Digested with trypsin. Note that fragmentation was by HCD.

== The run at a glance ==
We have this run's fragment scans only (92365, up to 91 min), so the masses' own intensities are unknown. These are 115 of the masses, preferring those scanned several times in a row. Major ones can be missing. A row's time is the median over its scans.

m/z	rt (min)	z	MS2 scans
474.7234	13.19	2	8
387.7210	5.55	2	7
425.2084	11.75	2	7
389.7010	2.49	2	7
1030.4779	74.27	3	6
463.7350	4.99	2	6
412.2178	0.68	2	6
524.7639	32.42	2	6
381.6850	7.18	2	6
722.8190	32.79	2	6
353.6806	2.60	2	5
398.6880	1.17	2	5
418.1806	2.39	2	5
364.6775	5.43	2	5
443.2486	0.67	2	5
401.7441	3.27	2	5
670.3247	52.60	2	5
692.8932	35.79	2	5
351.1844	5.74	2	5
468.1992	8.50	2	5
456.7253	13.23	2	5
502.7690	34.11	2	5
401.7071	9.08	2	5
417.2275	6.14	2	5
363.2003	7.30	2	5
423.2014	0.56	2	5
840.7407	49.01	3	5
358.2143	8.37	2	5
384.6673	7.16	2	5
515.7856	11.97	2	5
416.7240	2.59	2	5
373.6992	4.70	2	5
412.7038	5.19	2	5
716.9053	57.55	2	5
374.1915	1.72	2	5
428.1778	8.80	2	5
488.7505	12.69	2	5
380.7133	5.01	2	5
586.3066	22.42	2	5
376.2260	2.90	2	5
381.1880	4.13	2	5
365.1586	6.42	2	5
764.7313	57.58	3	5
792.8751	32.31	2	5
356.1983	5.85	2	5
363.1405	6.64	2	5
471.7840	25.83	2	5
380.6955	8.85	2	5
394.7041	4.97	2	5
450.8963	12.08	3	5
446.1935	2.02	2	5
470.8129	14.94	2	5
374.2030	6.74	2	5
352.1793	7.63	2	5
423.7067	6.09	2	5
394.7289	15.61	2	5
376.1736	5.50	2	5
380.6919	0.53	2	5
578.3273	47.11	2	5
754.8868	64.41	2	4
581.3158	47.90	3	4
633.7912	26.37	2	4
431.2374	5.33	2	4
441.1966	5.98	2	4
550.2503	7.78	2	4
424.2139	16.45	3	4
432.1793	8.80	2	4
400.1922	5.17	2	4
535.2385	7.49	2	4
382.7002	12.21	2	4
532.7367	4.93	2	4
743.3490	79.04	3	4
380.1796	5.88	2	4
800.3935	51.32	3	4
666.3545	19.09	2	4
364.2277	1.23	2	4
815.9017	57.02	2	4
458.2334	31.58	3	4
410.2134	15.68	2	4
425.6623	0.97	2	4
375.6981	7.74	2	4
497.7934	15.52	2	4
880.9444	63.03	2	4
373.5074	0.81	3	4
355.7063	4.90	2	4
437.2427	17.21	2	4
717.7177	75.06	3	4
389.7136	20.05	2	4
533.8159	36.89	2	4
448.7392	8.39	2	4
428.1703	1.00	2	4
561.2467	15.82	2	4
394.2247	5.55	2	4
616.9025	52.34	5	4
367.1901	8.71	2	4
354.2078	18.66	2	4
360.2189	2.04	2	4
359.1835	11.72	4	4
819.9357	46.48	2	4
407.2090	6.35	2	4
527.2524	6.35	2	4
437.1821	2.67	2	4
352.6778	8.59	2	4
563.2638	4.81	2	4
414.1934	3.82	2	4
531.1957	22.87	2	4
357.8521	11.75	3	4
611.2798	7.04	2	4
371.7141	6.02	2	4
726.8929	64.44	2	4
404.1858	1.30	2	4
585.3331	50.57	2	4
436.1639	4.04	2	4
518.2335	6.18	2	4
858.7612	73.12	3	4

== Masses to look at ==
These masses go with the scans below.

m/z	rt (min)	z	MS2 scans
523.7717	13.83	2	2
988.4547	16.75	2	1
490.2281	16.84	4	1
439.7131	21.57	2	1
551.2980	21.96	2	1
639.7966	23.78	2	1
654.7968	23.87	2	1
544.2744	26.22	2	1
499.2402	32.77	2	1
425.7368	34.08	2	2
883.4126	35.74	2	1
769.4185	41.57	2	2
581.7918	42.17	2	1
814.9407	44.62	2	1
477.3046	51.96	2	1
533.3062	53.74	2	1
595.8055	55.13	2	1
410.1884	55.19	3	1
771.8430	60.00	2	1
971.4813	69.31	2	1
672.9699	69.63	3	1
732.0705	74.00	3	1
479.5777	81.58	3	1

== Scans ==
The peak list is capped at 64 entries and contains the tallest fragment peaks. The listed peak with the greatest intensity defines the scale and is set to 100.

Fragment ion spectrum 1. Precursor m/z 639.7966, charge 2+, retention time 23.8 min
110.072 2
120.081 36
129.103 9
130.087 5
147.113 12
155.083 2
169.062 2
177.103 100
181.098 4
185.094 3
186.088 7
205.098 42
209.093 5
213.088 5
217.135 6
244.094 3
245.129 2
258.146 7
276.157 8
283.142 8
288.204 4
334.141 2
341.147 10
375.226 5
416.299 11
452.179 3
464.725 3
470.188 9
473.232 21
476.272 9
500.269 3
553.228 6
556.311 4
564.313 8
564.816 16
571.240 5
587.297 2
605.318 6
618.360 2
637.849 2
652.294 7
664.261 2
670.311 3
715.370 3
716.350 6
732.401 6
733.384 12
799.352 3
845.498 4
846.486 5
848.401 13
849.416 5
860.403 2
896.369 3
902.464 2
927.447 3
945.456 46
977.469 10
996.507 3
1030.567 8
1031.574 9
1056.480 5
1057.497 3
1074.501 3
Plausible peptides:
1. GFEPDQETVEK - 99%
Ions assigned:
110.072 2 n/a
120.081 36 Imm-F
129.103 9 y1-18
130.087 5 y1-17
147.113 12 y1
155.083 2 n/a
169.062 2 n/a
177.103 100 a2
181.098 4 n/a
185.094 3 int. PD-28
186.088 7 n/a
205.098 42 b2
209.093 5 n/a
213.088 5 int. PD
217.135 6 n/a
244.094 3 int. DQ
245.129 2 n/a
258.146 7 y2-18
276.157 8 y2
283.142 8 n/a
288.204 4 n/a
334.141 2 b3
341.147 10 int. PDQ
375.226 5 y3
416.299 11 n/a
452.179 3 n/a
464.725 3 n/a
470.188 9 int. EPDQ
473.232 21 y8^2+
476.272 9 y4
500.269 3 n/a
553.228 6 n/a
556.311 4 n/a
564.313 8 n/a
564.816 16 n/a
571.240 5 int. PDQET
587.297 2 n/a
605.318 6 y5
618.360 2 n/a
637.849 2 n/a
652.294 7 n/a
664.261 2 n/a
670.311 3 int. PDQETV
715.370 3 y6-18
716.350 6 y6-17
732.401 6 n/a
733.384 12 n/a
799.352 3 n/a
845.498 4 n/a
846.486 5 n/a
848.401 13 y7
849.416 5 n/a
860.403 2 n/a
896.369 3 n/a
902.464 2 n/a
927.447 3 y8-18
945.456 46 y8
977.469 10 n/a
996.507 3 n/a
1030.567 8 n/a
1031.574 9 n/a
1056.480 5 y9-18
1057.497 3 n/a
1074.501 3 y9

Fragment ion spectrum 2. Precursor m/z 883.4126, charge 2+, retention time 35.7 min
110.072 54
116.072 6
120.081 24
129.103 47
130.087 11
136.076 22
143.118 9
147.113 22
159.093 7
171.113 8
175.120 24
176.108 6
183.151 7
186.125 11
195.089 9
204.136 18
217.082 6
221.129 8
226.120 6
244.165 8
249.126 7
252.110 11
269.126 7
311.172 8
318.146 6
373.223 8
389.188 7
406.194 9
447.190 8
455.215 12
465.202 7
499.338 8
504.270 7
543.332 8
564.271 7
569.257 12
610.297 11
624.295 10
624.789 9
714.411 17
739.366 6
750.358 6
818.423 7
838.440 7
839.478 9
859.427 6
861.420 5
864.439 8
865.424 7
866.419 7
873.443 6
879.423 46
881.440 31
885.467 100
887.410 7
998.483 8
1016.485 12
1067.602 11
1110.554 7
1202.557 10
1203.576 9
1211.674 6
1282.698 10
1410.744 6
Plausible peptides:
1. FTSEVWHPNVYSDGK - 99%
Ions assigned:
110.072 54 Imm-H
116.072 6 n/a
120.081 24 Imm-F
129.103 47 y1-18
130.087 11 y1-17
136.076 22 Imm-Y
143.118 9 n/a
147.113 22 y1
159.093 7 Imm-W
171.113 8 n/a
175.120 24 n/a
176.108 6 n/a
183.151 7 n/a
186.125 11 y2-18
195.089 9 n/a
204.136 18 y2
217.082 6 n/a
221.129 8 a2
226.120 6 n/a
244.165 8 n/a
249.126 7 b2
252.110 11 n/a
269.126 7 n/a
311.172 8 int. PNV
318.146 6 b3-18
373.223 8 n/a
389.188 7 n/a
406.194 9 y4
447.190 8 b4-18
455.215 12 n/a
465.202 7 b4
499.338 8 n/a
504.270 7 n/a
543.332 8 n/a
564.271 7 b5
569.257 12 y5
610.297 11 n/a
624.295 10 n/a
624.789 9 n/a
714.411 17 n/a
739.366 6 n/a
750.358 6 b6
818.423 7 n/a
838.440 7 n/a
839.478 9 n/a
859.427 6 n/a
861.420 5 y8-18
864.439 8 n/a
865.424 7 n/a
866.419 7 n/a
873.443 6 n/a
879.423 46 y8
881.440 31 n/a
885.467 100 n/a
887.410 7 b7
998.483 8 y9-18
1016.485 12 y9
1067.602 11 n/a
1110.554 7 n/a
1202.557 10 y10
1203.576 9 n/a
1211.674 6 n/a
1282.698 10 n/a
1410.744 6 n/a

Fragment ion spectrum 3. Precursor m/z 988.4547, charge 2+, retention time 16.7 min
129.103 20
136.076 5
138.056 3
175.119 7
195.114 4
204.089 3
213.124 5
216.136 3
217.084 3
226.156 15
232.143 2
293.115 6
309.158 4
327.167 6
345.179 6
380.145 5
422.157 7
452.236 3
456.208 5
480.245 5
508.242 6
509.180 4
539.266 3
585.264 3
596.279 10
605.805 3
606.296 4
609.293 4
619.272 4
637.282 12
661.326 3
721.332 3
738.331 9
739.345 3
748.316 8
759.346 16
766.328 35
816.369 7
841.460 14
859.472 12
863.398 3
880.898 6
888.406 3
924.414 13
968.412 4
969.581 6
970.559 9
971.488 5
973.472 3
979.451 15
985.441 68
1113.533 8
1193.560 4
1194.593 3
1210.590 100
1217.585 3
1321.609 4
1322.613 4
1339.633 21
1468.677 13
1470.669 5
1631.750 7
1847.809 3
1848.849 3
Plausible peptides:
1. KSEYEEPKPEYGSGYGR - 99%
Ions assigned:
129.103 20 n/a
136.076 5 Imm-Y
138.056 3 n/a
175.119 7 y1
195.114 4 n/a
204.089 3 n/a
213.124 5 n/a
216.136 3 b2
217.084 3 int. SE
226.156 15 int. PK
232.143 2 y2
293.115 6 int. EY
309.158 4 n/a
327.167 6 b3-18
345.179 6 b3
380.145 5 int. SEY
422.157 7 int. EYE
452.236 3 n/a
456.208 5 n/a
480.245 5 a4
508.242 6 b4
509.180 4 n/a
539.266 3 y5
585.264 3 n/a
596.279 10 y6
605.805 3 y11^2+
606.296 4 n/a
609.293 4 b10^2+
619.272 4 b5-18
637.282 12 b5
661.326 3 n/a
721.332 3 n/a
738.331 9 a6
739.345 3 n/a
748.316 8 b6-18
759.346 16 y7
766.328 35 b6
816.369 7 y14^2+
841.460 14 n/a
859.472 12 n/a
863.398 3 n/a
880.898 6 y15^2+
888.406 3 n/a
924.414 13 y16^2+
968.412 4 y9-17
969.581 6 n/a
970.559 9 n/a
971.488 5 n/a
973.472 3 b8-18
979.451 15 p-18^2+
985.441 68 y9
1113.533 8 y10
1193.560 4 y11-17
1194.593 3 n/a
1210.590 100 y11
1217.585 3 b10
1321.609 4 y12-18
1322.613 4 y12-17
1339.633 21 y12
1468.677 13 y13
1470.669 5 n/a
1631.750 7 y14
1847.809 3 y16
1848.849 3 n/a

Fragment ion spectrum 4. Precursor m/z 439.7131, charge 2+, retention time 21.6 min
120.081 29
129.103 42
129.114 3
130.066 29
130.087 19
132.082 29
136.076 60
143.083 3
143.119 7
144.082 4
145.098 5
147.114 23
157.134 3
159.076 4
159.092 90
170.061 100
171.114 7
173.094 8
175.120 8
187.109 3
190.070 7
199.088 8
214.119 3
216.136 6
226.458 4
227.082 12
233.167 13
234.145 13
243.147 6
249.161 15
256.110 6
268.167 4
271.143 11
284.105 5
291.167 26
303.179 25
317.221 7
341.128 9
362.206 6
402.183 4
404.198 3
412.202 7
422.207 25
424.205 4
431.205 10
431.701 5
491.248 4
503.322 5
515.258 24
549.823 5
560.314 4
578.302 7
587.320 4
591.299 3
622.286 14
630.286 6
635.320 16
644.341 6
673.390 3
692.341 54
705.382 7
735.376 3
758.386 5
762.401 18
Plausible peptides:
1. WGGGVMGSK - 99%
Ions assigned:
120.081 29 n/a
129.103 42 y1-18
129.114 3 n/a
130.066 29 n/a
130.087 19 y1-17
132.082 29 n/a
136.076 60 n/a
143.083 3 n/a
143.119 7 n/a
144.082 4 n/a
145.098 5 n/a
147.114 23 y1
157.134 3 n/a
159.076 4 n/a
159.092 90 Imm-W
170.061 100 n/a
171.114 7 n/a
173.094 8 n/a
175.120 8 n/a
187.109 3 n/a
190.070 7 n/a
199.088 8 n/a
214.119 3 int. GGV
216.136 6 y2-18
226.458 4 n/a
227.082 12 n/a
233.167 13 n/a
234.145 13 y2
243.147 6 n/a
249.161 15 n/a
256.110 6 n/a
268.167 4 n/a
271.143 11 int. GGGV
284.105 5 n/a
291.167 26 y3
303.179 25 n/a
317.221 7 n/a
341.128 9 n/a
362.206 6 n/a
402.183 4 n/a
404.198 3 y4-18
412.202 7 n/a
422.207 25 y4
424.205 4 n/a
431.205 10 p-17^2+
431.701 5 n/a
491.248 4 n/a
503.322 5 n/a
515.258 24 n/a
549.823 5 n/a
560.314 4 n/a
578.302 7 y6
587.320 4 n/a
591.299 3 n/a
622.286 14 n/a
630.286 6 n/a
635.320 16 y7
644.341 6 n/a
673.390 3 n/a
692.341 54 y8
705.382 7 n/a
735.376 3 n/a
758.386 5 n/a
762.401 18 n/a

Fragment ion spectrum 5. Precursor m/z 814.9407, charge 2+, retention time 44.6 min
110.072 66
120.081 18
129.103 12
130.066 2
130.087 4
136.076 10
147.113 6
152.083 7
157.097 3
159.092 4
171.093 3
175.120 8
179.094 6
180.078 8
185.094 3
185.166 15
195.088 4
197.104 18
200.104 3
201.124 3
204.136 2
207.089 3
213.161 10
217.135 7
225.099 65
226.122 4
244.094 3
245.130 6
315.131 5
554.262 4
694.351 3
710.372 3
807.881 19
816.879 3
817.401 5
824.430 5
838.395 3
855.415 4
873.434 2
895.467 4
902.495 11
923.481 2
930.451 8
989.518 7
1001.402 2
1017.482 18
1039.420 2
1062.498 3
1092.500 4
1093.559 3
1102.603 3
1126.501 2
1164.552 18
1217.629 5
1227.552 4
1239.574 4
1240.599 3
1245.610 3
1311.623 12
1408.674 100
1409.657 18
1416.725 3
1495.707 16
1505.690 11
Plausible peptides:
1. VIAQDLSPESTLVEK - 90%
Ions assigned:
110.072 66 n/a
120.081 18 n/a
129.103 12 y1-18
130.066 2 n/a
130.087 4 y1-17
136.076 10 n/a
147.113 6 y1
152.083 7 n/a
157.097 3 n/a
159.092 4 n/a
171.093 3 n/a
175.120 8 n/a
179.094 6 n/a
180.078 8 n/a
185.094 3 n/a
185.166 15 a2
195.088 4 n/a
197.104 18 n/a
200.104 3 n/a
201.124 3 n/a
204.136 2 n/a
207.089 3 n/a
213.161 10 b2
217.135 7 n/a
225.099 65 n/a
226.122 4 n/a
244.094 3 n/a
245.130 6 n/a
315.131 5 n/a
554.262 4 n/a
694.351 3 n/a
710.372 3 b7-17
807.881 19 n/a
816.879 3 n/a
817.401 5 n/a
824.430 5 n/a
838.395 3 n/a
855.415 4 n/a
873.434 2 n/a
895.467 4 n/a
902.495 11 y8
923.481 2 n/a
930.451 8 n/a
989.518 7 y9
1001.402 2 n/a
1017.482 18 n/a
1039.420 2 n/a
1062.498 3 n/a
1092.500 4 n/a
1093.559 3 n/a
1102.603 3 y10
1126.501 2 n/a
1164.552 18 n/a
1217.629 5 y11
1227.552 4 n/a
1239.574 4 n/a
1240.599 3 n/a
1245.610 3 n/a
1311.623 12 n/a
1408.674 100 n/a
1409.657 18 n/a
1416.725 3 y13
1495.707 16 n/a
1505.690 11 n/a

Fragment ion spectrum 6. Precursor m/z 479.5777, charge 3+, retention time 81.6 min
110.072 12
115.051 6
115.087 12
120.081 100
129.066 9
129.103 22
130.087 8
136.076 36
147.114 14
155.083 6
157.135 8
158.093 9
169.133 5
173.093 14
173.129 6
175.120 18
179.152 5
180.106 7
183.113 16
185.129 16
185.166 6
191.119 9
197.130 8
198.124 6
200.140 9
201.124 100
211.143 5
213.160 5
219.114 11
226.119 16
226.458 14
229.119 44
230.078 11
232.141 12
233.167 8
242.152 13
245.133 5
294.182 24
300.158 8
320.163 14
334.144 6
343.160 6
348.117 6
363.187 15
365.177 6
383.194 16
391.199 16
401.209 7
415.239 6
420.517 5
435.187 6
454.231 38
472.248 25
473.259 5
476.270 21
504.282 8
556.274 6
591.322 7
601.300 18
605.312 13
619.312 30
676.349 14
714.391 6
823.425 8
Plausible peptides:
1. GGDLVTAFAELMGR - 99%
Ions assigned:
110.072 12 n/a
115.051 6 b2
115.087 12 n/a
120.081 100 Imm-F
129.066 9 n/a
129.103 22 n/a
130.087 8 n/a
136.076 36 n/a
147.114 14 n/a
155.083 6 n/a
157.135 8 n/a
158.093 9 y1-17
169.133 5 n/a
173.093 14 n/a
173.129 6 n/a
175.120 18 y1
179.152 5 n/a
180.106 7 n/a
183.113 16 n/a
185.129 16 n/a
185.166 6 n/a
191.119 9 n/a
197.130 8 n/a
198.124 6 n/a
200.140 9 n/a
201.124 100 n/a
211.143 5 n/a
213.160 5 n/a
219.114 11 n/a
226.119 16 n/a
226.458 14 n/a
229.119 44 n/a
230.078 11 b3
232.141 12 y2
233.167 8 n/a
242.152 13 n/a
245.133 5 n/a
294.182 24 n/a
300.158 8 n/a
320.163 14 int. TAF
334.144 6 n/a
343.160 6 b4
348.117 6 n/a
363.187 15 y3
365.177 6 n/a
383.194 16 n/a
391.199 16 int. TAFA
401.209 7 n/a
415.239 6 n/a
420.517 5 n/a
435.187 6 n/a
454.231 38 n/a
472.248 25 n/a
473.259 5 n/a
476.270 21 y4
504.282 8 n/a
556.274 6 n/a
591.322 7 n/a
601.300 18 n/a
605.312 13 y5
619.312 30 n/a
676.349 14 y6
714.391 6 n/a
823.425 8 y7

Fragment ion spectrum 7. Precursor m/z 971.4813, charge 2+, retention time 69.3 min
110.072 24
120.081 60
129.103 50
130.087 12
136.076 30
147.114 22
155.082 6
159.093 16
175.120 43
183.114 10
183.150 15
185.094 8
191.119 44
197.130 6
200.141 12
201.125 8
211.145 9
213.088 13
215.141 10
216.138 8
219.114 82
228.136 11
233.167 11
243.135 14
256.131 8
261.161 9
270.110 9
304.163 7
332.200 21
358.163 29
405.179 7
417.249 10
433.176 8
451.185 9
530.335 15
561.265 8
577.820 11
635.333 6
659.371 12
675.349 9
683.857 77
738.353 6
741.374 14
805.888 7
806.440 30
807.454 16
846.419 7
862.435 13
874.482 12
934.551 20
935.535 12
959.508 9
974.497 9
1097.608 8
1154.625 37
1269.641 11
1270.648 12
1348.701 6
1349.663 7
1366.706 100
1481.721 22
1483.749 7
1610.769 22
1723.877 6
Plausible peptides:
1. AFIEDPDGYKFELIER - 35%
2. AFIEDPDGYKFEILER - 30%
3. AFIEDPDGYKFELLER - 30%
The I/L forms fit the peaks equally well.
Ions assigned for the first candidate:
110.072 24 n/a
120.081 60 Imm-F
129.103 50 n/a
130.087 12 n/a
136.076 30 Imm-Y
147.114 22 n/a
155.082 6 n/a
159.093 16 n/a
175.120 43 y1
183.114 10 n/a
183.150 15 n/a
185.094 8 int. DP-28
191.119 44 a2
197.130 6 n/a
200.141 12 n/a
201.125 8 n/a
211.145 9 n/a
213.088 13 int. DP
215.141 10 int. IE-28
216.138 8 n/a
219.114 82 b2
228.136 11 n/a
233.167 11 int. FI-28
243.135 14 int. IE
256.131 8 n/a
261.161 9 int. FI
270.110 9 int. PDG
304.163 7 y2
332.200 21 b3
358.163 29 int. IED
405.179 7 n/a
417.249 10 y3
433.176 8 int. PDGY
451.185 9 n/a
530.335 15 y4
561.265 8 int. PDGYK
577.820 11 y9^2+
635.333 6 y10^2+
659.371 12 y5
675.349 9 y11-17^2+
683.857 77 y11^2+
738.353 6 n/a
741.374 14 y12^2+
805.888 7 y13^2+
806.440 30 y6
807.454 16 n/a
846.419 7 n/a
862.435 13 y14^2+
874.482 12 n/a
934.551 20 y7
935.535 12 n/a
959.508 9 n/a
974.497 9 n/a
1097.608 8 y8
1154.625 37 y9
1269.641 11 y10
1270.648 12 y10 isotope
1348.701 6 y11-18
1349.663 7 y11-17
1366.706 100 y11
1481.721 22 y12
1483.749 7 n/a
1610.769 22 y13
1723.877 6 y14

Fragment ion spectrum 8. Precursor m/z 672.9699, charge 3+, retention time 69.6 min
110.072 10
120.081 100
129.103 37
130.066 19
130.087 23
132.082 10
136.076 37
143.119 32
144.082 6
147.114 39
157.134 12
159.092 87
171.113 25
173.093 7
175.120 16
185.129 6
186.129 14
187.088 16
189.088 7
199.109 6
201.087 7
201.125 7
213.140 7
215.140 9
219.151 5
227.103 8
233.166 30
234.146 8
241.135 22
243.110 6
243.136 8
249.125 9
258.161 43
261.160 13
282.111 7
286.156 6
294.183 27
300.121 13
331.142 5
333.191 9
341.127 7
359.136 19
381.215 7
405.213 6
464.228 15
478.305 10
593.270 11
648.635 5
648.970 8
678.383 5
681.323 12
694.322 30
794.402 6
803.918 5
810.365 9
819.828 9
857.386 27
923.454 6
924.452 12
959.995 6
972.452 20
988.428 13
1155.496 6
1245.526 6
Plausible peptides:
1. DTTLNGAVEQMYTEMASR - 90%
Ions assigned:
110.072 10 n/a
120.081 100 n/a
129.103 37 n/a
130.066 19 n/a
130.087 23 n/a
132.082 10 n/a
136.076 37 Imm-Y
143.119 32 n/a
144.082 6 n/a
147.114 39 n/a
157.134 12 n/a
159.092 87 n/a
171.113 25 n/a
173.093 7 n/a
175.120 16 y1
185.129 6 n/a
186.129 14 n/a
187.088 16 n/a
189.088 7 a2
199.109 6 n/a
201.087 7 n/a
201.125 7 n/a
213.140 7 n/a
215.140 9 n/a
219.151 5 n/a
227.103 8 n/a
233.166 30 n/a
234.146 8 n/a
241.135 22 n/a
243.110 6 n/a
243.136 8 n/a
249.125 9 n/a
258.161 43 n/a
261.160 13 n/a
282.111 7 n/a
286.156 6 n/a
294.183 27 n/a
300.121 13 b3-18
331.142 5 n/a
333.191 9 y3
341.127 7 n/a
359.136 19 n/a
381.215 7 n/a
405.213 6 n/a
464.228 15 y4
478.305 10 n/a
593.270 11 y5
648.635 5 n/a
648.970 8 n/a
678.383 5 n/a
681.323 12 n/a
694.322 30 y6
794.402 6 n/a
803.918 5 n/a
810.365 9 n/a
819.828 9 n/a
857.386 27 y7
923.454 6 n/a
924.452 12 n/a
959.995 6 n/a
972.452 20 n/a
988.428 13 y8
1155.496 6 n/a
1245.526 6 y10

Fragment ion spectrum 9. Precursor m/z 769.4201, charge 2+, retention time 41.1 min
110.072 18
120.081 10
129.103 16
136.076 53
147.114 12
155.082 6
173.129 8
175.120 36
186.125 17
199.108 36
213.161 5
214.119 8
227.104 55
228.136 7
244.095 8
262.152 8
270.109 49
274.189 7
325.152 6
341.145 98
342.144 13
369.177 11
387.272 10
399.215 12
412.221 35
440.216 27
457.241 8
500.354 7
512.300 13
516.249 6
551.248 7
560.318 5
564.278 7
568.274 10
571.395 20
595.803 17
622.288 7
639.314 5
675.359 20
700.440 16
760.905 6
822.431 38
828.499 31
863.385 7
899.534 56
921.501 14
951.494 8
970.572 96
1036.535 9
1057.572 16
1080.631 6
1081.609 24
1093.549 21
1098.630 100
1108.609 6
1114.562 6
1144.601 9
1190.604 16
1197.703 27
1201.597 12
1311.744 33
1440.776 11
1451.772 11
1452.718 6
Plausible peptides:
1. PENVQAAQEALLVR - 99%
Ions assigned:
110.072 18 n/a
120.081 10 n/a
129.103 16 n/a
136.076 53 n/a
147.114 12 n/a
155.082 6 n/a
173.129 8 n/a
175.120 36 y1
186.125 17 int. NV-28
199.108 36 a2
213.161 5 int. LV
214.119 8 int. NV
227.104 55 b2
228.136 7 int. VQ
244.095 8 int. EN
262.152 8 n/a
270.109 49 n/a
274.189 7 y2
325.152 6 n/a
341.145 98 b3
342.144 13 n/a
369.177 11 n/a
387.272 10 y3
399.215 12 n/a
412.221 35 a4
440.216 27 b4
457.241 8 n/a
500.354 7 y4
512.300 13 n/a
516.249 6 n/a
551.248 7 b5-17
560.318 5 n/a
564.278 7 n/a
568.274 10 b5
571.395 20 y5
595.803 17 n/a
622.288 7 b6-17
639.314 5 b6
675.359 20 n/a
700.440 16 y6
760.905 6 p-17^2+
822.431 38 n/a
828.499 31 y7
863.385 7 n/a
899.534 56 y8
921.501 14 n/a
951.494 8 n/a
970.572 96 y9
1036.535 9 n/a
1057.572 16 n/a
1080.631 6 y10-18
1081.609 24 y10-17
1093.549 21 n/a
1098.630 100 y10
1108.609 6 n/a
1114.562 6 n/a
1144.601 9 n/a
1190.604 16 n/a
1197.703 27 y11
1201.597 12 n/a
1311.744 33 y12
1440.776 11 y13
1451.772 11 n/a
1452.718 6 n/a

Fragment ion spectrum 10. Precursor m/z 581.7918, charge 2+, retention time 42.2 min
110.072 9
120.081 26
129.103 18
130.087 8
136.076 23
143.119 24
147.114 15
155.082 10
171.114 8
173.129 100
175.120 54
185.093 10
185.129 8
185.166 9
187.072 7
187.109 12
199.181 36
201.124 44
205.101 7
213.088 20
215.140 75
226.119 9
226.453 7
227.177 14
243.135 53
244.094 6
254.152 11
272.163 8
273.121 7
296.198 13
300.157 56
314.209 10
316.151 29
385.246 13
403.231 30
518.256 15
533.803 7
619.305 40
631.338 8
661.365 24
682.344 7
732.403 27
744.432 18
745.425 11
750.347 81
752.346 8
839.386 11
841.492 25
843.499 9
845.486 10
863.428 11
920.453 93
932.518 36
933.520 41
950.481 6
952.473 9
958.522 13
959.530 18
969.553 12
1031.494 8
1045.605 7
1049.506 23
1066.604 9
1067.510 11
Plausible peptides:
1. LEGIMTDIDR - 99%
Ions assigned:
110.072 9 n/a
120.081 26 n/a
129.103 18 n/a
130.087 8 n/a
136.076 23 n/a
143.119 24 n/a
147.114 15 n/a
155.082 10 n/a
171.114 8 n/a
173.129 100 n/a
175.120 54 y1
185.093 10 n/a
185.129 8 n/a
185.166 9 n/a
187.072 7 n/a
187.109 12 n/a
199.181 36 n/a
201.124 44 n/a
205.101 7 n/a
213.088 20 n/a
215.140 75 a2
226.119 9 n/a
226.453 7 n/a
227.177 14 n/a
243.135 53 b2
244.094 6 n/a
254.152 11 n/a
272.163 8 a3
273.121 7 y2-17
296.198 13 n/a
300.157 56 b3
314.209 10 n/a
316.151 29 n/a
385.246 13 n/a
403.231 30 y3
518.256 15 y4
533.803 7 n/a
619.305 40 y5
631.338 8 n/a
661.365 24 n/a
682.344 7 n/a
732.403 27 n/a
744.432 18 n/a
745.425 11 n/a
750.347 81 y6
752.346 8 n/a
839.386 11 n/a
841.492 25 n/a
843.499 9 n/a
845.486 10 n/a
863.428 11 y7
920.453 93 y8
932.518 36 n/a
933.520 41 n/a
950.481 6 n/a
952.473 9 n/a
958.522 13 n/a
959.530 18 n/a
969.553 12 n/a
1031.494 8 y9-18
1045.605 7 n/a
1049.506 23 y9
1066.604 9 n/a
1067.510 11 n/a

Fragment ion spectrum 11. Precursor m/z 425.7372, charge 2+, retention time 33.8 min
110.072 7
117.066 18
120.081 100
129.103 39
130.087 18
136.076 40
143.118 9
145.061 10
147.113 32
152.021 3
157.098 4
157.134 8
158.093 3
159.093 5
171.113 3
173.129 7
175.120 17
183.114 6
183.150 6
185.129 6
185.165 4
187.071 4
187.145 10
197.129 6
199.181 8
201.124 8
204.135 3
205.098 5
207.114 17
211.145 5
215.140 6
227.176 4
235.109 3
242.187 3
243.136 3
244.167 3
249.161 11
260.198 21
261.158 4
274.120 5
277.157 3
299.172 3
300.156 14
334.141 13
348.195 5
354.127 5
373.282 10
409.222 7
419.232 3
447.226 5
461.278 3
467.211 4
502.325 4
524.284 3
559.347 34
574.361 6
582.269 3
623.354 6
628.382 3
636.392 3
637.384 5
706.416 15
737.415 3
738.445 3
Plausible peptides:
1. GSFGEILK - 90%
2. GSFGEIIK - 10%
The I/L forms fit the peaks equally well.
Ions assigned for the first candidate:
110.072 7 n/a
117.066 18 a2
120.081 100 Imm-F
129.103 39 y1-18
130.087 18 y1-17
136.076 40 n/a
143.118 9 n/a
145.061 10 b2
147.113 32 y1
152.021 3 n/a
157.098 4 n/a
157.134 8 n/a
158.093 3 n/a
159.093 5 n/a
171.113 3 n/a
173.129 7 n/a
175.120 17 n/a
183.114 6 n/a
183.150 6 n/a
185.129 6 n/a
185.165 4 n/a
187.071 4 int. GE
187.145 10 n/a
197.129 6 n/a
199.181 8 int. IL-28
201.124 8 n/a
204.135 3 n/a
205.098 5 int. FG
207.114 17 int. SF-28
211.145 5 n/a
215.140 6 int. EI-28
227.176 4 int. IL
235.109 3 int. SF
242.187 3 y2-18
243.136 3 int. EI
244.167 3 n/a
249.161 11 n/a
260.198 21 y2
261.158 4 n/a
274.120 5 b3-18
277.157 3 n/a
299.172 3 n/a
300.156 14 int. GEI
334.141 13 int. FGE
348.195 5 n/a
354.127 5 n/a
373.282 10 y3
409.222 7 n/a
419.232 3 n/a
447.226 5 int. FGEI
461.278 3 n/a
467.211 4 n/a
502.325 4 y4
524.284 3 n/a
559.347 34 y5
574.361 6 n/a
582.269 3 n/a
623.354 6 n/a
628.382 3 n/a
636.392 3 n/a
637.384 5 n/a
706.416 15 y6
737.415 3 n/a
738.445 3 n/a

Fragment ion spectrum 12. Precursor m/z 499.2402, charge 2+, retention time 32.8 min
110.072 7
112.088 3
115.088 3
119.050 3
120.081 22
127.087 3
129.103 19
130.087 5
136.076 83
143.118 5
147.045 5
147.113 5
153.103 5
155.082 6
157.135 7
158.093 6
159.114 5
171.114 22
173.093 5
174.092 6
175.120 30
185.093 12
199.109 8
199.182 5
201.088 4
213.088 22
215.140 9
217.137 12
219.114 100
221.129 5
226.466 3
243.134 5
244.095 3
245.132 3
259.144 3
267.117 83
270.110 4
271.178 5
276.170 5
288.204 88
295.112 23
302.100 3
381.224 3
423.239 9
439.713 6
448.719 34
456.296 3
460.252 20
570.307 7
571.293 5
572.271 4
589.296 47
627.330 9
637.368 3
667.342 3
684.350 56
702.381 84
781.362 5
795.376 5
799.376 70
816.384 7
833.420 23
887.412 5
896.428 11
Plausible peptides:
1. TPDGGFFTR - 99%
Ions assigned:
110.072 7 n/a
112.088 3 Imm-R-17
115.088 3 n/a
119.050 3 n/a
120.081 22 Imm-F
127.087 3 n/a
129.103 19 n/a
130.087 5 n/a
136.076 83 n/a
143.118 5 n/a
147.045 5 n/a
147.113 5 n/a
153.103 5 n/a
155.082 6 n/a
157.135 7 n/a
158.093 6 y1-17
159.114 5 n/a
171.114 22 a2
173.093 5 n/a
174.092 6 n/a
175.120 30 y1
185.093 12 n/a
199.109 8 b2
199.182 5 n/a
201.088 4 n/a
213.088 22 n/a
215.140 9 n/a
217.137 12 n/a
219.114 100 n/a
221.129 5 n/a
226.466 3 n/a
243.134 5 n/a
244.095 3 n/a
245.132 3 n/a
259.144 3 y2-17
267.117 83 n/a
270.110 4 int. PDG
271.178 5 n/a
276.170 5 y2
288.204 88 n/a
295.112 23 n/a
302.100 3 n/a
381.224 3 n/a
423.239 9 y3
439.713 6 y8-18^2+
448.719 34 y8^2+
456.296 3 n/a
460.252 20 n/a
570.307 7 y4
571.293 5 n/a
572.271 4 n/a
589.296 47 n/a
627.330 9 y5
637.368 3 n/a
667.342 3 n/a
684.350 56 y6
702.381 84 n/a
781.362 5 y7-18
795.376 5 n/a
799.376 70 y7
816.384 7 n/a
833.420 23 n/a
887.412 5 n/a
896.428 11 y8
Likely also present: YMIEGDLR (2+), giving 288.204 y2, 295.112 b2, 460.252 y4, 589.296 y5, 702.381 y6, 833.420 y7

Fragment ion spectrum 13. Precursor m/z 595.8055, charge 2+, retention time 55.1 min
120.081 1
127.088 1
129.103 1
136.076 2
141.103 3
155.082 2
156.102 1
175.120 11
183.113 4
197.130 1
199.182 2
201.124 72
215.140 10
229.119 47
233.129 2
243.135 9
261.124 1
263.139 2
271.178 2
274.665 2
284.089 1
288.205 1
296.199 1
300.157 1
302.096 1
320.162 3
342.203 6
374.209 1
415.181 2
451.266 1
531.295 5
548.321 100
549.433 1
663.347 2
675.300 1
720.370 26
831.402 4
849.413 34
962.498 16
Plausible peptides:
1. DLLEGDPYLR - 99%
Ions assigned:
120.081 1 n/a
127.088 1 n/a
129.103 1 n/a
136.076 2 Imm-Y
141.103 3 n/a
155.082 2 n/a
156.102 1 n/a
175.120 11 y1
183.113 4 n/a
197.130 1 n/a
199.182 2 n/a
201.124 72 a2
215.140 10 int. LE-28
229.119 47 b2
233.129 2 int. PY-28
243.135 9 int. LE
261.124 1 int. PY
263.139 2 n/a
271.178 2 y2-17
274.665 2 n/a
284.089 1 n/a
288.205 1 y2
296.199 1 n/a
300.157 1 int. LEG
302.096 1 n/a
320.162 3 n/a
342.203 6 b3
374.209 1 int. PYL
415.181 2 int. LEGD
451.266 1 y3
531.295 5 y4-17
548.321 100 y4
549.433 1 n/a
663.347 2 y5
675.300 1 n/a
720.370 26 y6
831.402 4 y7-18
849.413 34 y7
962.498 16 y8

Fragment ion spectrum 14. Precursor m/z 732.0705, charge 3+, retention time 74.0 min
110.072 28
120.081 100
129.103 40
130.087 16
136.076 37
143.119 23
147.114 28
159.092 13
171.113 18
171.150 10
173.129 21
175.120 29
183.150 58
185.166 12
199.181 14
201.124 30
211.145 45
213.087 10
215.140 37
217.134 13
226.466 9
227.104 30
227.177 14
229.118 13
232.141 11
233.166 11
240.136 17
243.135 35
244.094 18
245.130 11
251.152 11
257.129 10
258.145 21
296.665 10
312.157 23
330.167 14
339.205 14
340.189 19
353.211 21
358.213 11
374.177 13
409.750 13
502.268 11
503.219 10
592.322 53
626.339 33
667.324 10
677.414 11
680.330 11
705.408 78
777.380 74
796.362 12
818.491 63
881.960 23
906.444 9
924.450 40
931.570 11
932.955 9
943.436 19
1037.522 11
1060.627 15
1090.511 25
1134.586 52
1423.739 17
Plausible peptides:
1. HLGVNAILLEPIFPFEEQK - 99%
Ions assigned:
110.072 28 Imm-H
120.081 100 Imm-F
129.103 40 y1-18
130.087 16 y1-17
136.076 37 n/a
143.119 23 int. LG-28
147.114 28 y1
159.092 13 n/a
171.113 18 int. LG
171.150 10 n/a
173.129 21 n/a
175.120 29 n/a
183.150 58 int. PI-28
185.166 12 n/a
199.181 14 int. IL-28
201.124 30 n/a
211.145 45 int. PI
213.087 10 n/a
215.140 37 int. LE-28
217.134 13 int. FP-28
226.466 9 n/a
227.104 30 int. EP
227.177 14 int. IL
229.118 13 n/a
232.141 11 n/a
233.166 11 n/a
240.136 17 n/a
243.135 35 int. LE
244.094 18 n/a
245.130 11 int. FP
251.152 11 b2
257.129 10 n/a
258.145 21 y2-17
296.665 10 b6^2+
312.157 23 n/a
330.167 14 n/a
339.205 14 n/a
340.189 19 int. LEP
353.211 21 b7^2+
358.213 11 int. PIF
374.177 13 n/a
409.750 13 b8^2+
502.268 11 n/a
503.219 10 int. PFEE
592.322 53 b6
626.339 33 n/a
667.324 10 n/a
677.414 11 a7
680.330 11 y5
705.408 78 b7
777.380 74 y6
796.362 12 n/a
818.491 63 b8
881.960 23 n/a
906.444 9 y7-18
924.450 40 y7
931.570 11 b9
932.955 9 n/a
943.436 19 n/a
1037.522 11 n/a
1060.627 15 b10
1090.511 25 n/a
1134.586 52 y9
1423.739 17 n/a

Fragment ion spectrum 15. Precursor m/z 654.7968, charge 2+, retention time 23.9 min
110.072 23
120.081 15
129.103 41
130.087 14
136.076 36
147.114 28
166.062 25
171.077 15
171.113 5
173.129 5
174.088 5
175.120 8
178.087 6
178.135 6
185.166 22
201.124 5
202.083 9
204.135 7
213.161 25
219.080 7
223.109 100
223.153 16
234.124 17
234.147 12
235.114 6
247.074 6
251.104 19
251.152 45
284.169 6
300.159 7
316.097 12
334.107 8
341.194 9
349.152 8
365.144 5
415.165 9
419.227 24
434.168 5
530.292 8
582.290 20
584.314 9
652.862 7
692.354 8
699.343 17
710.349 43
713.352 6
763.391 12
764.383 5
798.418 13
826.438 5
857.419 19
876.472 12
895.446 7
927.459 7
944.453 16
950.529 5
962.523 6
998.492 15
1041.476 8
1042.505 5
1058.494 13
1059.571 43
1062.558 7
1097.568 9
Plausible peptides:
1. SYNSFGAYGQSK - 99%
Ions assigned:
110.072 23 n/a
120.081 15 Imm-F
129.103 41 y1-18
130.087 14 y1-17
136.076 36 Imm-Y
147.114 28 y1
166.062 25 n/a
171.077 15 n/a
171.113 5 n/a
173.129 5 n/a
174.088 5 int. NS-28
175.120 8 n/a
178.087 6 n/a
178.135 6 n/a
185.166 22 n/a
201.124 5 n/a
202.083 9 int. NS
204.135 7 n/a
213.161 25 n/a
219.080 7 n/a
223.109 100 a2
223.153 16 n/a
234.124 17 n/a
234.147 12 y2
235.114 6 n/a
247.074 6 n/a
251.104 19 b2
251.152 45 n/a
284.169 6 n/a
300.159 7 n/a
316.097 12 n/a
334.107 8 n/a
341.194 9 n/a
349.152 8 int. NSF
365.144 5 b3
415.165 9 n/a
419.227 24 y4
434.168 5 b4-18
530.292 8 n/a
582.290 20 y5
584.314 9 n/a
652.862 7 n/a
692.354 8 n/a
699.343 17 n/a
710.349 43 y7
713.352 6 n/a
763.391 12 n/a
764.383 5 n/a
798.418 13 n/a
826.438 5 n/a
857.419 19 y8
876.472 12 n/a
895.446 7 n/a
927.459 7 n/a
944.453 16 y9
950.529 5 n/a
962.523 6 n/a
998.492 15 n/a
1041.476 8 y10-17
1042.505 5 n/a
1058.494 13 y10
1059.571 43 n/a
1062.558 7 n/a
1097.568 9 n/a

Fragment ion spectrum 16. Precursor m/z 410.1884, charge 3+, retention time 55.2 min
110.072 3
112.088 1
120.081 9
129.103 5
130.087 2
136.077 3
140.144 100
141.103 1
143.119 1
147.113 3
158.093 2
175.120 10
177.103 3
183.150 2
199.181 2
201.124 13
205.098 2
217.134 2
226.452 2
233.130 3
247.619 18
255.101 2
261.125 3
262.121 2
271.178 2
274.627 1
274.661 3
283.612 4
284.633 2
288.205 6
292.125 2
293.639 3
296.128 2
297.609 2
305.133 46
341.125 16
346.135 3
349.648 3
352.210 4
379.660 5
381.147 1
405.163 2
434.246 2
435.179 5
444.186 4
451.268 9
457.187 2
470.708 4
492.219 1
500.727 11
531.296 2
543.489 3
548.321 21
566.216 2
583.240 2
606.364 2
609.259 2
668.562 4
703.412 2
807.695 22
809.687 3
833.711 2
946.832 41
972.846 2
Relative to scan 13, the neutral mass is about 37.95 Da heavier. Recurring here: scan 13's y1, y2, y3 and y4.
Plausible peptides:
1. DLLEGDPYLR with a calcium ion in place of two protons (+37.947 Da) (unlocalised) - 90%
Ions assigned:
110.072 3 n/a
112.088 1 Imm-R-17
120.081 9 n/a
129.103 5 n/a
130.087 2 n/a
136.077 3 Imm-Y
140.144 100 n/a
141.103 1 n/a
143.119 1 n/a
147.113 3 n/a
158.093 2 y1-17
175.120 10 y1
177.103 3 n/a
183.150 2 n/a
199.181 2 n/a
201.124 13 a2
205.098 2 n/a
217.134 2 n/a
226.452 2 n/a
233.130 3 n/a
247.619 18 n/a
255.101 2 n/a
261.125 3 n/a
262.121 2 n/a
271.178 2 y2-17
274.627 1 n/a
274.661 3 y4^2+
283.612 4 n/a
284.633 2 n/a
288.205 6 y2
292.125 2 n/a
293.639 3 n/a
296.128 2 n/a
297.609 2 n/a
305.133 46 n/a
341.125 16 n/a
346.135 3 n/a
349.648 3 n/a
352.210 4 n/a
379.660 5 n/a
381.147 1 n/a
405.163 2 n/a
434.246 2 y3-17
435.179 5 y7-18^2+
444.186 4 y7^2+
451.268 9 y3
457.187 2 n/a
470.708 4 n/a
492.219 1 n/a
500.727 11 y8^2+
531.296 2 y4-17
543.489 3 n/a
548.321 21 y4
566.216 2 b5
583.240 2 n/a
606.364 2 n/a
609.259 2 n/a
668.562 4 n/a
703.412 2 n/a
807.695 22 n/a
809.687 3 n/a
833.711 2 n/a
946.832 41 n/a
972.846 2 n/a

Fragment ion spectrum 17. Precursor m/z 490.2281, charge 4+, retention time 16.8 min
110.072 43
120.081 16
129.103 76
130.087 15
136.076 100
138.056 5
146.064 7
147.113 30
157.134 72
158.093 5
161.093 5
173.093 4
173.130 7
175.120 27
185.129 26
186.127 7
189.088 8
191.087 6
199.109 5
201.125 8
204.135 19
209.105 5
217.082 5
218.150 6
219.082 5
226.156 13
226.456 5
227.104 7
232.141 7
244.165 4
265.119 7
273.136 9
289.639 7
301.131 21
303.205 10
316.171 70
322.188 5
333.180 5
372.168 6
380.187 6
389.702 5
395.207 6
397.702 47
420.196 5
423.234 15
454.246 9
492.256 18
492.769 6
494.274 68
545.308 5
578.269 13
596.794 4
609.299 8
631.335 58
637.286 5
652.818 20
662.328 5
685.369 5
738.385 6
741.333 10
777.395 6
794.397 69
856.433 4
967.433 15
Against scan 3, this peptide measures about 18.01 Da lighter. Shared peaks include scan 3's b5, y1 and y2. Moved by the same mass, divided by the ion's charge: that scan's y6 to 578.269, y7 to 741.333, y9 to 967.433, y11^2+ to 596.794.
Plausible peptides:
1. KSEYEEPKPEYGS[Dehydrated]GYGR - 70%
Ions assigned:
110.072 43 n/a
120.081 16 n/a
129.103 76 n/a
130.087 15 n/a
136.076 100 Imm-Y
138.056 5 n/a
146.064 7 n/a
147.113 30 n/a
157.134 72 n/a
158.093 5 y1-17
161.093 5 n/a
173.093 4 b3^2+
173.130 7 n/a
175.120 27 y1
185.129 26 n/a
186.127 7 n/a
189.088 8 n/a
191.087 6 n/a
199.109 5 b2-17
201.125 8 n/a
204.135 19 n/a
209.105 5 n/a
217.082 5 n/a
218.150 6 n/a
219.082 5 n/a
226.156 13 n/a
226.456 5 n/a
227.104 7 n/a
232.141 7 y2
244.165 4 n/a
265.119 7 n/a
273.136 9 n/a
289.639 7 y6^2+
301.131 21 n/a
303.205 10 n/a
316.171 70 n/a
322.188 5 n/a
333.180 5 n/a
372.168 6 n/a
380.187 6 n/a
389.702 5 n/a
395.207 6 y3
397.702 47 n/a
420.196 5 n/a
423.234 15 n/a
454.246 9 n/a
492.256 18 n/a
492.769 6 n/a
494.274 68 n/a
545.308 5 n/a
578.269 13 y6
596.794 4 y11^2+
609.299 8 n/a
631.335 58 n/a
637.286 5 b5
652.818 20 n/a
662.328 5 n/a
685.369 5 n/a
738.385 6 n/a
741.333 10 y7
777.395 6 n/a
794.397 69 n/a
856.433 4 n/a
967.433 15 y9

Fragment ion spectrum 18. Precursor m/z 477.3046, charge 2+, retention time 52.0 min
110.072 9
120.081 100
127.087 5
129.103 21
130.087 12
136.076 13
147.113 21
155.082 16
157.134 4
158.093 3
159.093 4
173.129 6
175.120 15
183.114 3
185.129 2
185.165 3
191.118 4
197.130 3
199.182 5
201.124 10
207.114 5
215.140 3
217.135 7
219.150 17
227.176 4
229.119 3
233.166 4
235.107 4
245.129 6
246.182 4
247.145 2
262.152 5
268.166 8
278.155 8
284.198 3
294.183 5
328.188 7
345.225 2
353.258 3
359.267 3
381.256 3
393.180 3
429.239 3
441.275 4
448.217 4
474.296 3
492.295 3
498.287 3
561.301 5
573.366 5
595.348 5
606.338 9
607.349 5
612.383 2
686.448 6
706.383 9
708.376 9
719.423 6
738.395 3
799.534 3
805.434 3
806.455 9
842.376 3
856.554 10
Plausible peptides:
1. PGLIVDLVK - 95%
Ions assigned:
110.072 9 n/a
120.081 100 n/a
127.087 5 a2
129.103 21 y1-18
130.087 12 y1-17
136.076 13 n/a
147.113 21 y1
155.082 16 b2
157.134 4 n/a
158.093 3 n/a
159.093 4 n/a
173.129 6 n/a
175.120 15 n/a
183.114 3 n/a
185.129 2 n/a
185.165 3 n/a
191.118 4 n/a
197.130 3 n/a
199.182 5 n/a
201.124 10 n/a
207.114 5 n/a
215.140 3 n/a
217.135 7 n/a
219.150 17 n/a
227.176 4 n/a
229.119 3 n/a
233.166 4 n/a
235.107 4 n/a
245.129 6 n/a
246.182 4 y2
247.145 2 n/a
262.152 5 n/a
268.166 8 b3
278.155 8 n/a
284.198 3 int. GLI
294.183 5 n/a
328.188 7 int. IVD
345.225 2 n/a
353.258 3 n/a
359.267 3 y3
381.256 3 n/a
393.180 3 n/a
429.239 3 n/a
441.275 4 int. LIVD
448.217 4 n/a
474.296 3 y4
492.295 3 n/a
498.287 3 n/a
561.301 5 n/a
573.366 5 y5
595.348 5 b6
606.338 9 n/a
607.349 5 n/a
612.383 2 n/a
686.448 6 y6
706.383 9 n/a
708.376 9 n/a
719.423 6 n/a
738.395 3 n/a
799.534 3 y7
805.434 3 n/a
806.455 9 n/a
842.376 3 n/a
856.554 10 y8

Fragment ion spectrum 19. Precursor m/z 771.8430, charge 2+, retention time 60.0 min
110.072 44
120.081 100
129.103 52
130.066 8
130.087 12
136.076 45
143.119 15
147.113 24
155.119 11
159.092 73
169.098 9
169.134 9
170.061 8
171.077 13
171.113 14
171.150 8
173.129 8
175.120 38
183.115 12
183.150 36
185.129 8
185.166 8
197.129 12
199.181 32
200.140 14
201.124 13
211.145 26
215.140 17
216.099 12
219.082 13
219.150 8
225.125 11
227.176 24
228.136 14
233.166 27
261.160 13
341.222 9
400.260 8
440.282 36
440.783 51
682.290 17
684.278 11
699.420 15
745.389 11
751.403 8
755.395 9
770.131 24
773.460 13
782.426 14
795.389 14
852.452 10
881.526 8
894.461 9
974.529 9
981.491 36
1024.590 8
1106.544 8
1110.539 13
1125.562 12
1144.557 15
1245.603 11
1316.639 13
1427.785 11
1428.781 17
Plausible peptides:
1. DMWEETSFQLEK - 90%
Ions assigned:
110.072 44 n/a
120.081 100 Imm-F
129.103 52 y1-18
130.066 8 n/a
130.087 12 y1-17
136.076 45 n/a
143.119 15 n/a
147.113 24 y1
155.119 11 n/a
159.092 73 Imm-W
169.098 9 n/a
169.134 9 n/a
170.061 8 n/a
171.077 13 n/a
171.113 14 n/a
171.150 8 n/a
173.129 8 n/a
175.120 38 n/a
183.115 12 n/a
183.150 36 n/a
185.129 8 n/a
185.166 8 n/a
197.129 12 n/a
199.181 32 n/a
200.140 14 n/a
201.124 13 n/a
211.145 26 n/a
215.140 17 n/a
216.099 12 n/a
219.082 13 a2
219.150 8 n/a
225.125 11 n/a
227.176 24 n/a
228.136 14 n/a
233.166 27 n/a
261.160 13 n/a
341.222 9 n/a
400.260 8 n/a
440.282 36 n/a
440.783 51 n/a
682.290 17 n/a
684.278 11 n/a
699.420 15 n/a
745.389 11 n/a
751.403 8 y6
755.395 9 n/a
770.131 24 n/a
773.460 13 n/a
782.426 14 n/a
795.389 14 n/a
852.452 10 y7
881.526 8 n/a
894.461 9 n/a
974.529 9 n/a
981.491 36 y8
1024.590 8 n/a
1106.544 8 n/a
1110.539 13 y9
1125.562 12 n/a
1144.557 15 n/a
1245.603 11 n/a
1316.639 13 n/a
1427.785 11 n/a
1428.781 17 n/a

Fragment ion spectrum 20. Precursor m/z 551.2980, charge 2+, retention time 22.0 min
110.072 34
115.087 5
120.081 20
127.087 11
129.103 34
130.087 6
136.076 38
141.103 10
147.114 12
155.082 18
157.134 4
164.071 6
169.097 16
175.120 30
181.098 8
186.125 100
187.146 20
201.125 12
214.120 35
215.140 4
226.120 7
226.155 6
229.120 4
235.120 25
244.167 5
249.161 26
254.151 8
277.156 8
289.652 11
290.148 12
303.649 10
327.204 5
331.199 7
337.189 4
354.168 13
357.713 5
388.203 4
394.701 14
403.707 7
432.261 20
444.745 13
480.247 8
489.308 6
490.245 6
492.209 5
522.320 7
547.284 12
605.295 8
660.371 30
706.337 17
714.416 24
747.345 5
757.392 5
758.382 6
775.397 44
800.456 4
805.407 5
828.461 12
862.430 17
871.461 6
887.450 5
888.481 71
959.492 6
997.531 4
Plausible peptides:
1. NVLDIDKER - 99%
Ions assigned:
110.072 34 n/a
115.087 5 n/a
120.081 20 n/a
127.087 11 n/a
129.103 34 n/a
130.087 6 n/a
136.076 38 n/a
141.103 10 n/a
147.114 12 n/a
155.082 18 n/a
157.134 4 n/a
164.071 6 n/a
169.097 16 n/a
175.120 30 y1
181.098 8 n/a
186.125 100 a2
187.146 20 n/a
201.125 12 int. LD-28
214.120 35 b2
215.140 4 n/a
226.120 7 n/a
226.155 6 n/a
229.120 4 int. LD
235.120 25 n/a
244.167 5 n/a
249.161 26 n/a
254.151 8 n/a
277.156 8 n/a
289.652 11 n/a
290.148 12 n/a
303.649 10 n/a
327.204 5 b3
331.199 7 n/a
337.189 4 n/a
354.168 13 n/a
357.713 5 n/a
388.203 4 y6^2+
394.701 14 n/a
403.707 7 n/a
432.261 20 y3
444.745 13 y7^2+
480.247 8 n/a
489.308 6 n/a
490.245 6 n/a
492.209 5 n/a
522.320 7 n/a
547.284 12 y4
605.295 8 n/a
660.371 30 y5
706.337 17 n/a
714.416 24 n/a
747.345 5 n/a
757.392 5 y6-18
758.382 6 n/a
775.397 44 y6
800.456 4 n/a
805.407 5 n/a
828.461 12 n/a
862.430 17 n/a
871.461 6 y7-17
887.450 5 n/a
888.481 71 y7
959.492 6 n/a
997.531 4 n/a

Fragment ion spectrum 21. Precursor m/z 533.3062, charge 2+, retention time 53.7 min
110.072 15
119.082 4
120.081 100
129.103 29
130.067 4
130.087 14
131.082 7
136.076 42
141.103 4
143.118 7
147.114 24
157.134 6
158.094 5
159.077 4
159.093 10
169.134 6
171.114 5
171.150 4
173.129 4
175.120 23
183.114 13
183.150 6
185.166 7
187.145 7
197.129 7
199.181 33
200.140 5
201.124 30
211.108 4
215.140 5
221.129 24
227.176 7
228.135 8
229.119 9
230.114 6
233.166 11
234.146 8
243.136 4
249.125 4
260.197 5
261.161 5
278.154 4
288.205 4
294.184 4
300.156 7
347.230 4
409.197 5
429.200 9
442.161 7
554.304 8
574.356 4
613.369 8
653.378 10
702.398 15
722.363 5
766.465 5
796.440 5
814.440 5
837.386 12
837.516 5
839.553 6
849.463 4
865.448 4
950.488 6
Plausible peptides:
1. ELGELVHLR - 55%
Ions assigned:
110.072 15 Imm-H
119.082 4 n/a
120.081 100 n/a
129.103 29 n/a
130.067 4 n/a
130.087 14 n/a
131.082 7 n/a
136.076 42 n/a
141.103 4 n/a
143.118 7 n/a
147.114 24 n/a
157.134 6 n/a
158.094 5 y1-17
159.077 4 n/a
159.093 10 n/a
169.134 6 n/a
171.114 5 n/a
171.150 4 n/a
173.129 4 n/a
175.120 23 y1
183.114 13 n/a
183.150 6 n/a
185.166 7 n/a
187.145 7 n/a
197.129 7 n/a
199.181 33 n/a
200.140 5 n/a
201.124 30 n/a
211.108 4 n/a
215.140 5 a2
221.129 24 n/a
227.176 7 n/a
228.135 8 n/a
229.119 9 n/a
230.114 6 n/a
233.166 11 n/a
234.146 8 n/a
243.136 4 b2
249.125 4 n/a
260.197 5 n/a
261.161 5 n/a
278.154 4 n/a
288.205 4 y2
294.184 4 n/a
300.156 7 b3
347.230 4 n/a
409.197 5 n/a
429.200 9 b4
442.161 7 n/a
554.304 8 n/a
574.356 4 n/a
613.369 8 n/a
653.378 10 n/a
702.398 15 n/a
722.363 5 n/a
766.465 5 y6
796.440 5 n/a
814.440 5 n/a
837.386 12 n/a
837.516 5 n/a
839.553 6 n/a
849.463 4 n/a
865.448 4 n/a
950.488 6 n/a

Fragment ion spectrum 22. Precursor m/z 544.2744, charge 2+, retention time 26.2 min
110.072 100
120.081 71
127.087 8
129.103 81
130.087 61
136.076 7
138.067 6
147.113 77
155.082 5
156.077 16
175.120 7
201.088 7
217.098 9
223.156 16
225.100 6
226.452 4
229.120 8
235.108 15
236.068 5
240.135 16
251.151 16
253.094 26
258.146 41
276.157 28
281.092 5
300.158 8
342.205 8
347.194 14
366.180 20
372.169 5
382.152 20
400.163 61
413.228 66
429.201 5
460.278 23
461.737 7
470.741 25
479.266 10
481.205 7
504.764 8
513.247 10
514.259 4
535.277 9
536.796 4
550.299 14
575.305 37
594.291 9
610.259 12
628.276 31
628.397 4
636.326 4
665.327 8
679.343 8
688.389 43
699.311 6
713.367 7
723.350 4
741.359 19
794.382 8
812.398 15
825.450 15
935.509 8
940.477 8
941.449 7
Plausible peptides:
1. FDHIDLAEK - 99%
Ions assigned:
110.072 100 Imm-H
120.081 71 Imm-F
127.087 8 n/a
129.103 81 y1-18
130.087 61 y1-17
136.076 7 n/a
138.067 6 n/a
147.113 77 y1
155.082 5 n/a
156.077 16 n/a
175.120 7 n/a
201.088 7 int. AE
217.098 9 n/a
223.156 16 int. HI-28
225.100 6 int. DH-28
226.452 4 n/a
229.120 8 int. ID
235.108 15 a2
236.068 5 n/a
240.135 16 n/a
251.151 16 int. HI
253.094 26 int. DH
258.146 41 y2-18
276.157 28 y2
281.092 5 n/a
300.158 8 int. DLA
342.205 8 int. IDL
347.194 14 y3
366.180 20 int. DHI
372.169 5 a3
382.152 20 b3-18
400.163 61 b3
413.228 66 y7^2+
429.201 5 int. DLAE
460.278 23 y4
461.737 7 y8-18^2+
470.741 25 y8^2+
479.266 10 int. HIDL
481.205 7 int. DHID
504.764 8 n/a
513.247 10 b4
514.259 4 n/a
535.277 9 p-18^2+
536.796 4 n/a
550.299 14 n/a
575.305 37 y5
594.291 9 n/a
610.259 12 b5-18
628.276 31 b5
628.397 4 n/a
636.326 4 n/a
665.327 8 n/a
679.343 8 n/a
688.389 43 y6
699.311 6 n/a
713.367 7 a6
723.350 4 b6-18
741.359 19 b6
794.382 8 b7-18
812.398 15 b7
825.450 15 y7
935.509 8 n/a
940.477 8 y8
941.449 7 b8

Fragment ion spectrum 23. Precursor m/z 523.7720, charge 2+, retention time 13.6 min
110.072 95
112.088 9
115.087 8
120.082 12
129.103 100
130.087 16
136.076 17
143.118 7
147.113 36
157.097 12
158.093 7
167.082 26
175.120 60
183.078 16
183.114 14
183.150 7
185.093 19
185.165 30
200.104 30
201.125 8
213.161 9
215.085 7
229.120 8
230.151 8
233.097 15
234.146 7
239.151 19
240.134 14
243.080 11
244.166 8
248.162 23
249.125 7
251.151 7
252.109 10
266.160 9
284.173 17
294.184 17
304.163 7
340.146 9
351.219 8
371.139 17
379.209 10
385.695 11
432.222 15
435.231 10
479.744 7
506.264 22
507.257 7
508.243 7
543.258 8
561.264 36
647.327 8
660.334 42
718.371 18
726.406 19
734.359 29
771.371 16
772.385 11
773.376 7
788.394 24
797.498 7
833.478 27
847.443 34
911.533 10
Plausible peptides:
1. AQLSSHTFR - 98%
Ions assigned:
110.072 95 Imm-H
112.088 9 Imm-R-17
115.087 8 n/a
120.082 12 Imm-F
129.103 100 n/a
130.087 16 n/a
136.076 17 n/a
143.118 7 n/a
147.113 36 n/a
157.097 12 n/a
158.093 7 y1-17
167.082 26 n/a
175.120 60 y1
183.078 16 b2-17
183.114 14 n/a
183.150 7 n/a
185.093 19 n/a
185.165 30 n/a
200.104 30 b2
201.125 8 n/a
213.161 9 n/a
215.085 7 n/a
229.120 8 n/a
230.151 8 n/a
233.097 15 n/a
234.146 7 n/a
239.151 19 n/a
240.134 14 n/a
243.080 11 n/a
244.166 8 n/a
248.162 23 n/a
249.125 7 n/a
251.151 7 n/a
252.109 10 n/a
266.160 9 n/a
284.173 17 n/a
294.184 17 n/a
304.163 7 n/a
340.146 9 n/a
351.219 8 n/a
371.139 17 n/a
379.209 10 n/a
385.695 11 n/a
432.222 15 n/a
435.231 10 n/a
479.744 7 y8-17^2+
506.264 22 n/a
507.257 7 n/a
508.243 7 n/a
543.258 8 n/a
561.264 36 n/a
647.327 8 y5
660.334 42 n/a
718.371 18 n/a
726.406 19 n/a
734.359 29 y6
771.371 16 n/a
772.385 11 n/a
773.376 7 n/a
788.394 24 n/a
797.498 7 n/a
833.478 27 n/a
847.443 34 y7
911.533 10 n/a

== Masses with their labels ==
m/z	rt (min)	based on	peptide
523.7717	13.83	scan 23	AQLSSHTFR
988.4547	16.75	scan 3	KSEYEEPKPEYGSGYGR
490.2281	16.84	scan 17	KSEYEEPKPEYGS[Dehydrated]GYGR (uncertain)
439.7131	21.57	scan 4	WGGGVMGSK
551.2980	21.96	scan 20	NVLDIDKER
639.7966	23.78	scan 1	GFEPDQETVEK
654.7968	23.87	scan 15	SYNSFGAYGQSK
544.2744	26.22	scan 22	FDHIDLAEK
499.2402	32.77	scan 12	TPDGGFFTR
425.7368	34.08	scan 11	GSFGEILK
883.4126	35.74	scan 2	FTSEVWHPNVYSDGK
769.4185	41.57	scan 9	PENVQAAQEALLVR
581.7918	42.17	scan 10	LEGIMTDIDR
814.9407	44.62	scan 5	VIAQDLSPESTLVEK
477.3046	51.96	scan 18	PGLIVDLVK
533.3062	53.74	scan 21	ELGELVHLR (uncertain)
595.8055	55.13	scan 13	DLLEGDPYLR
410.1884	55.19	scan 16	DLLEGDPYLR and a calcium ion in place of two protons (+37.947 Da), position not fixed by the fragments
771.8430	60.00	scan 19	DMWEETSFQLEK
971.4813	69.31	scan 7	AFIEDPDGYKFELIER (I or L uncertain)
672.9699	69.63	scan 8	DTTLNGAVEQMYTEMASR
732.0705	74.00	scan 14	HLGVNAILLEPIFPFEEQK
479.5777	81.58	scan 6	GGDLVTAFAELMGR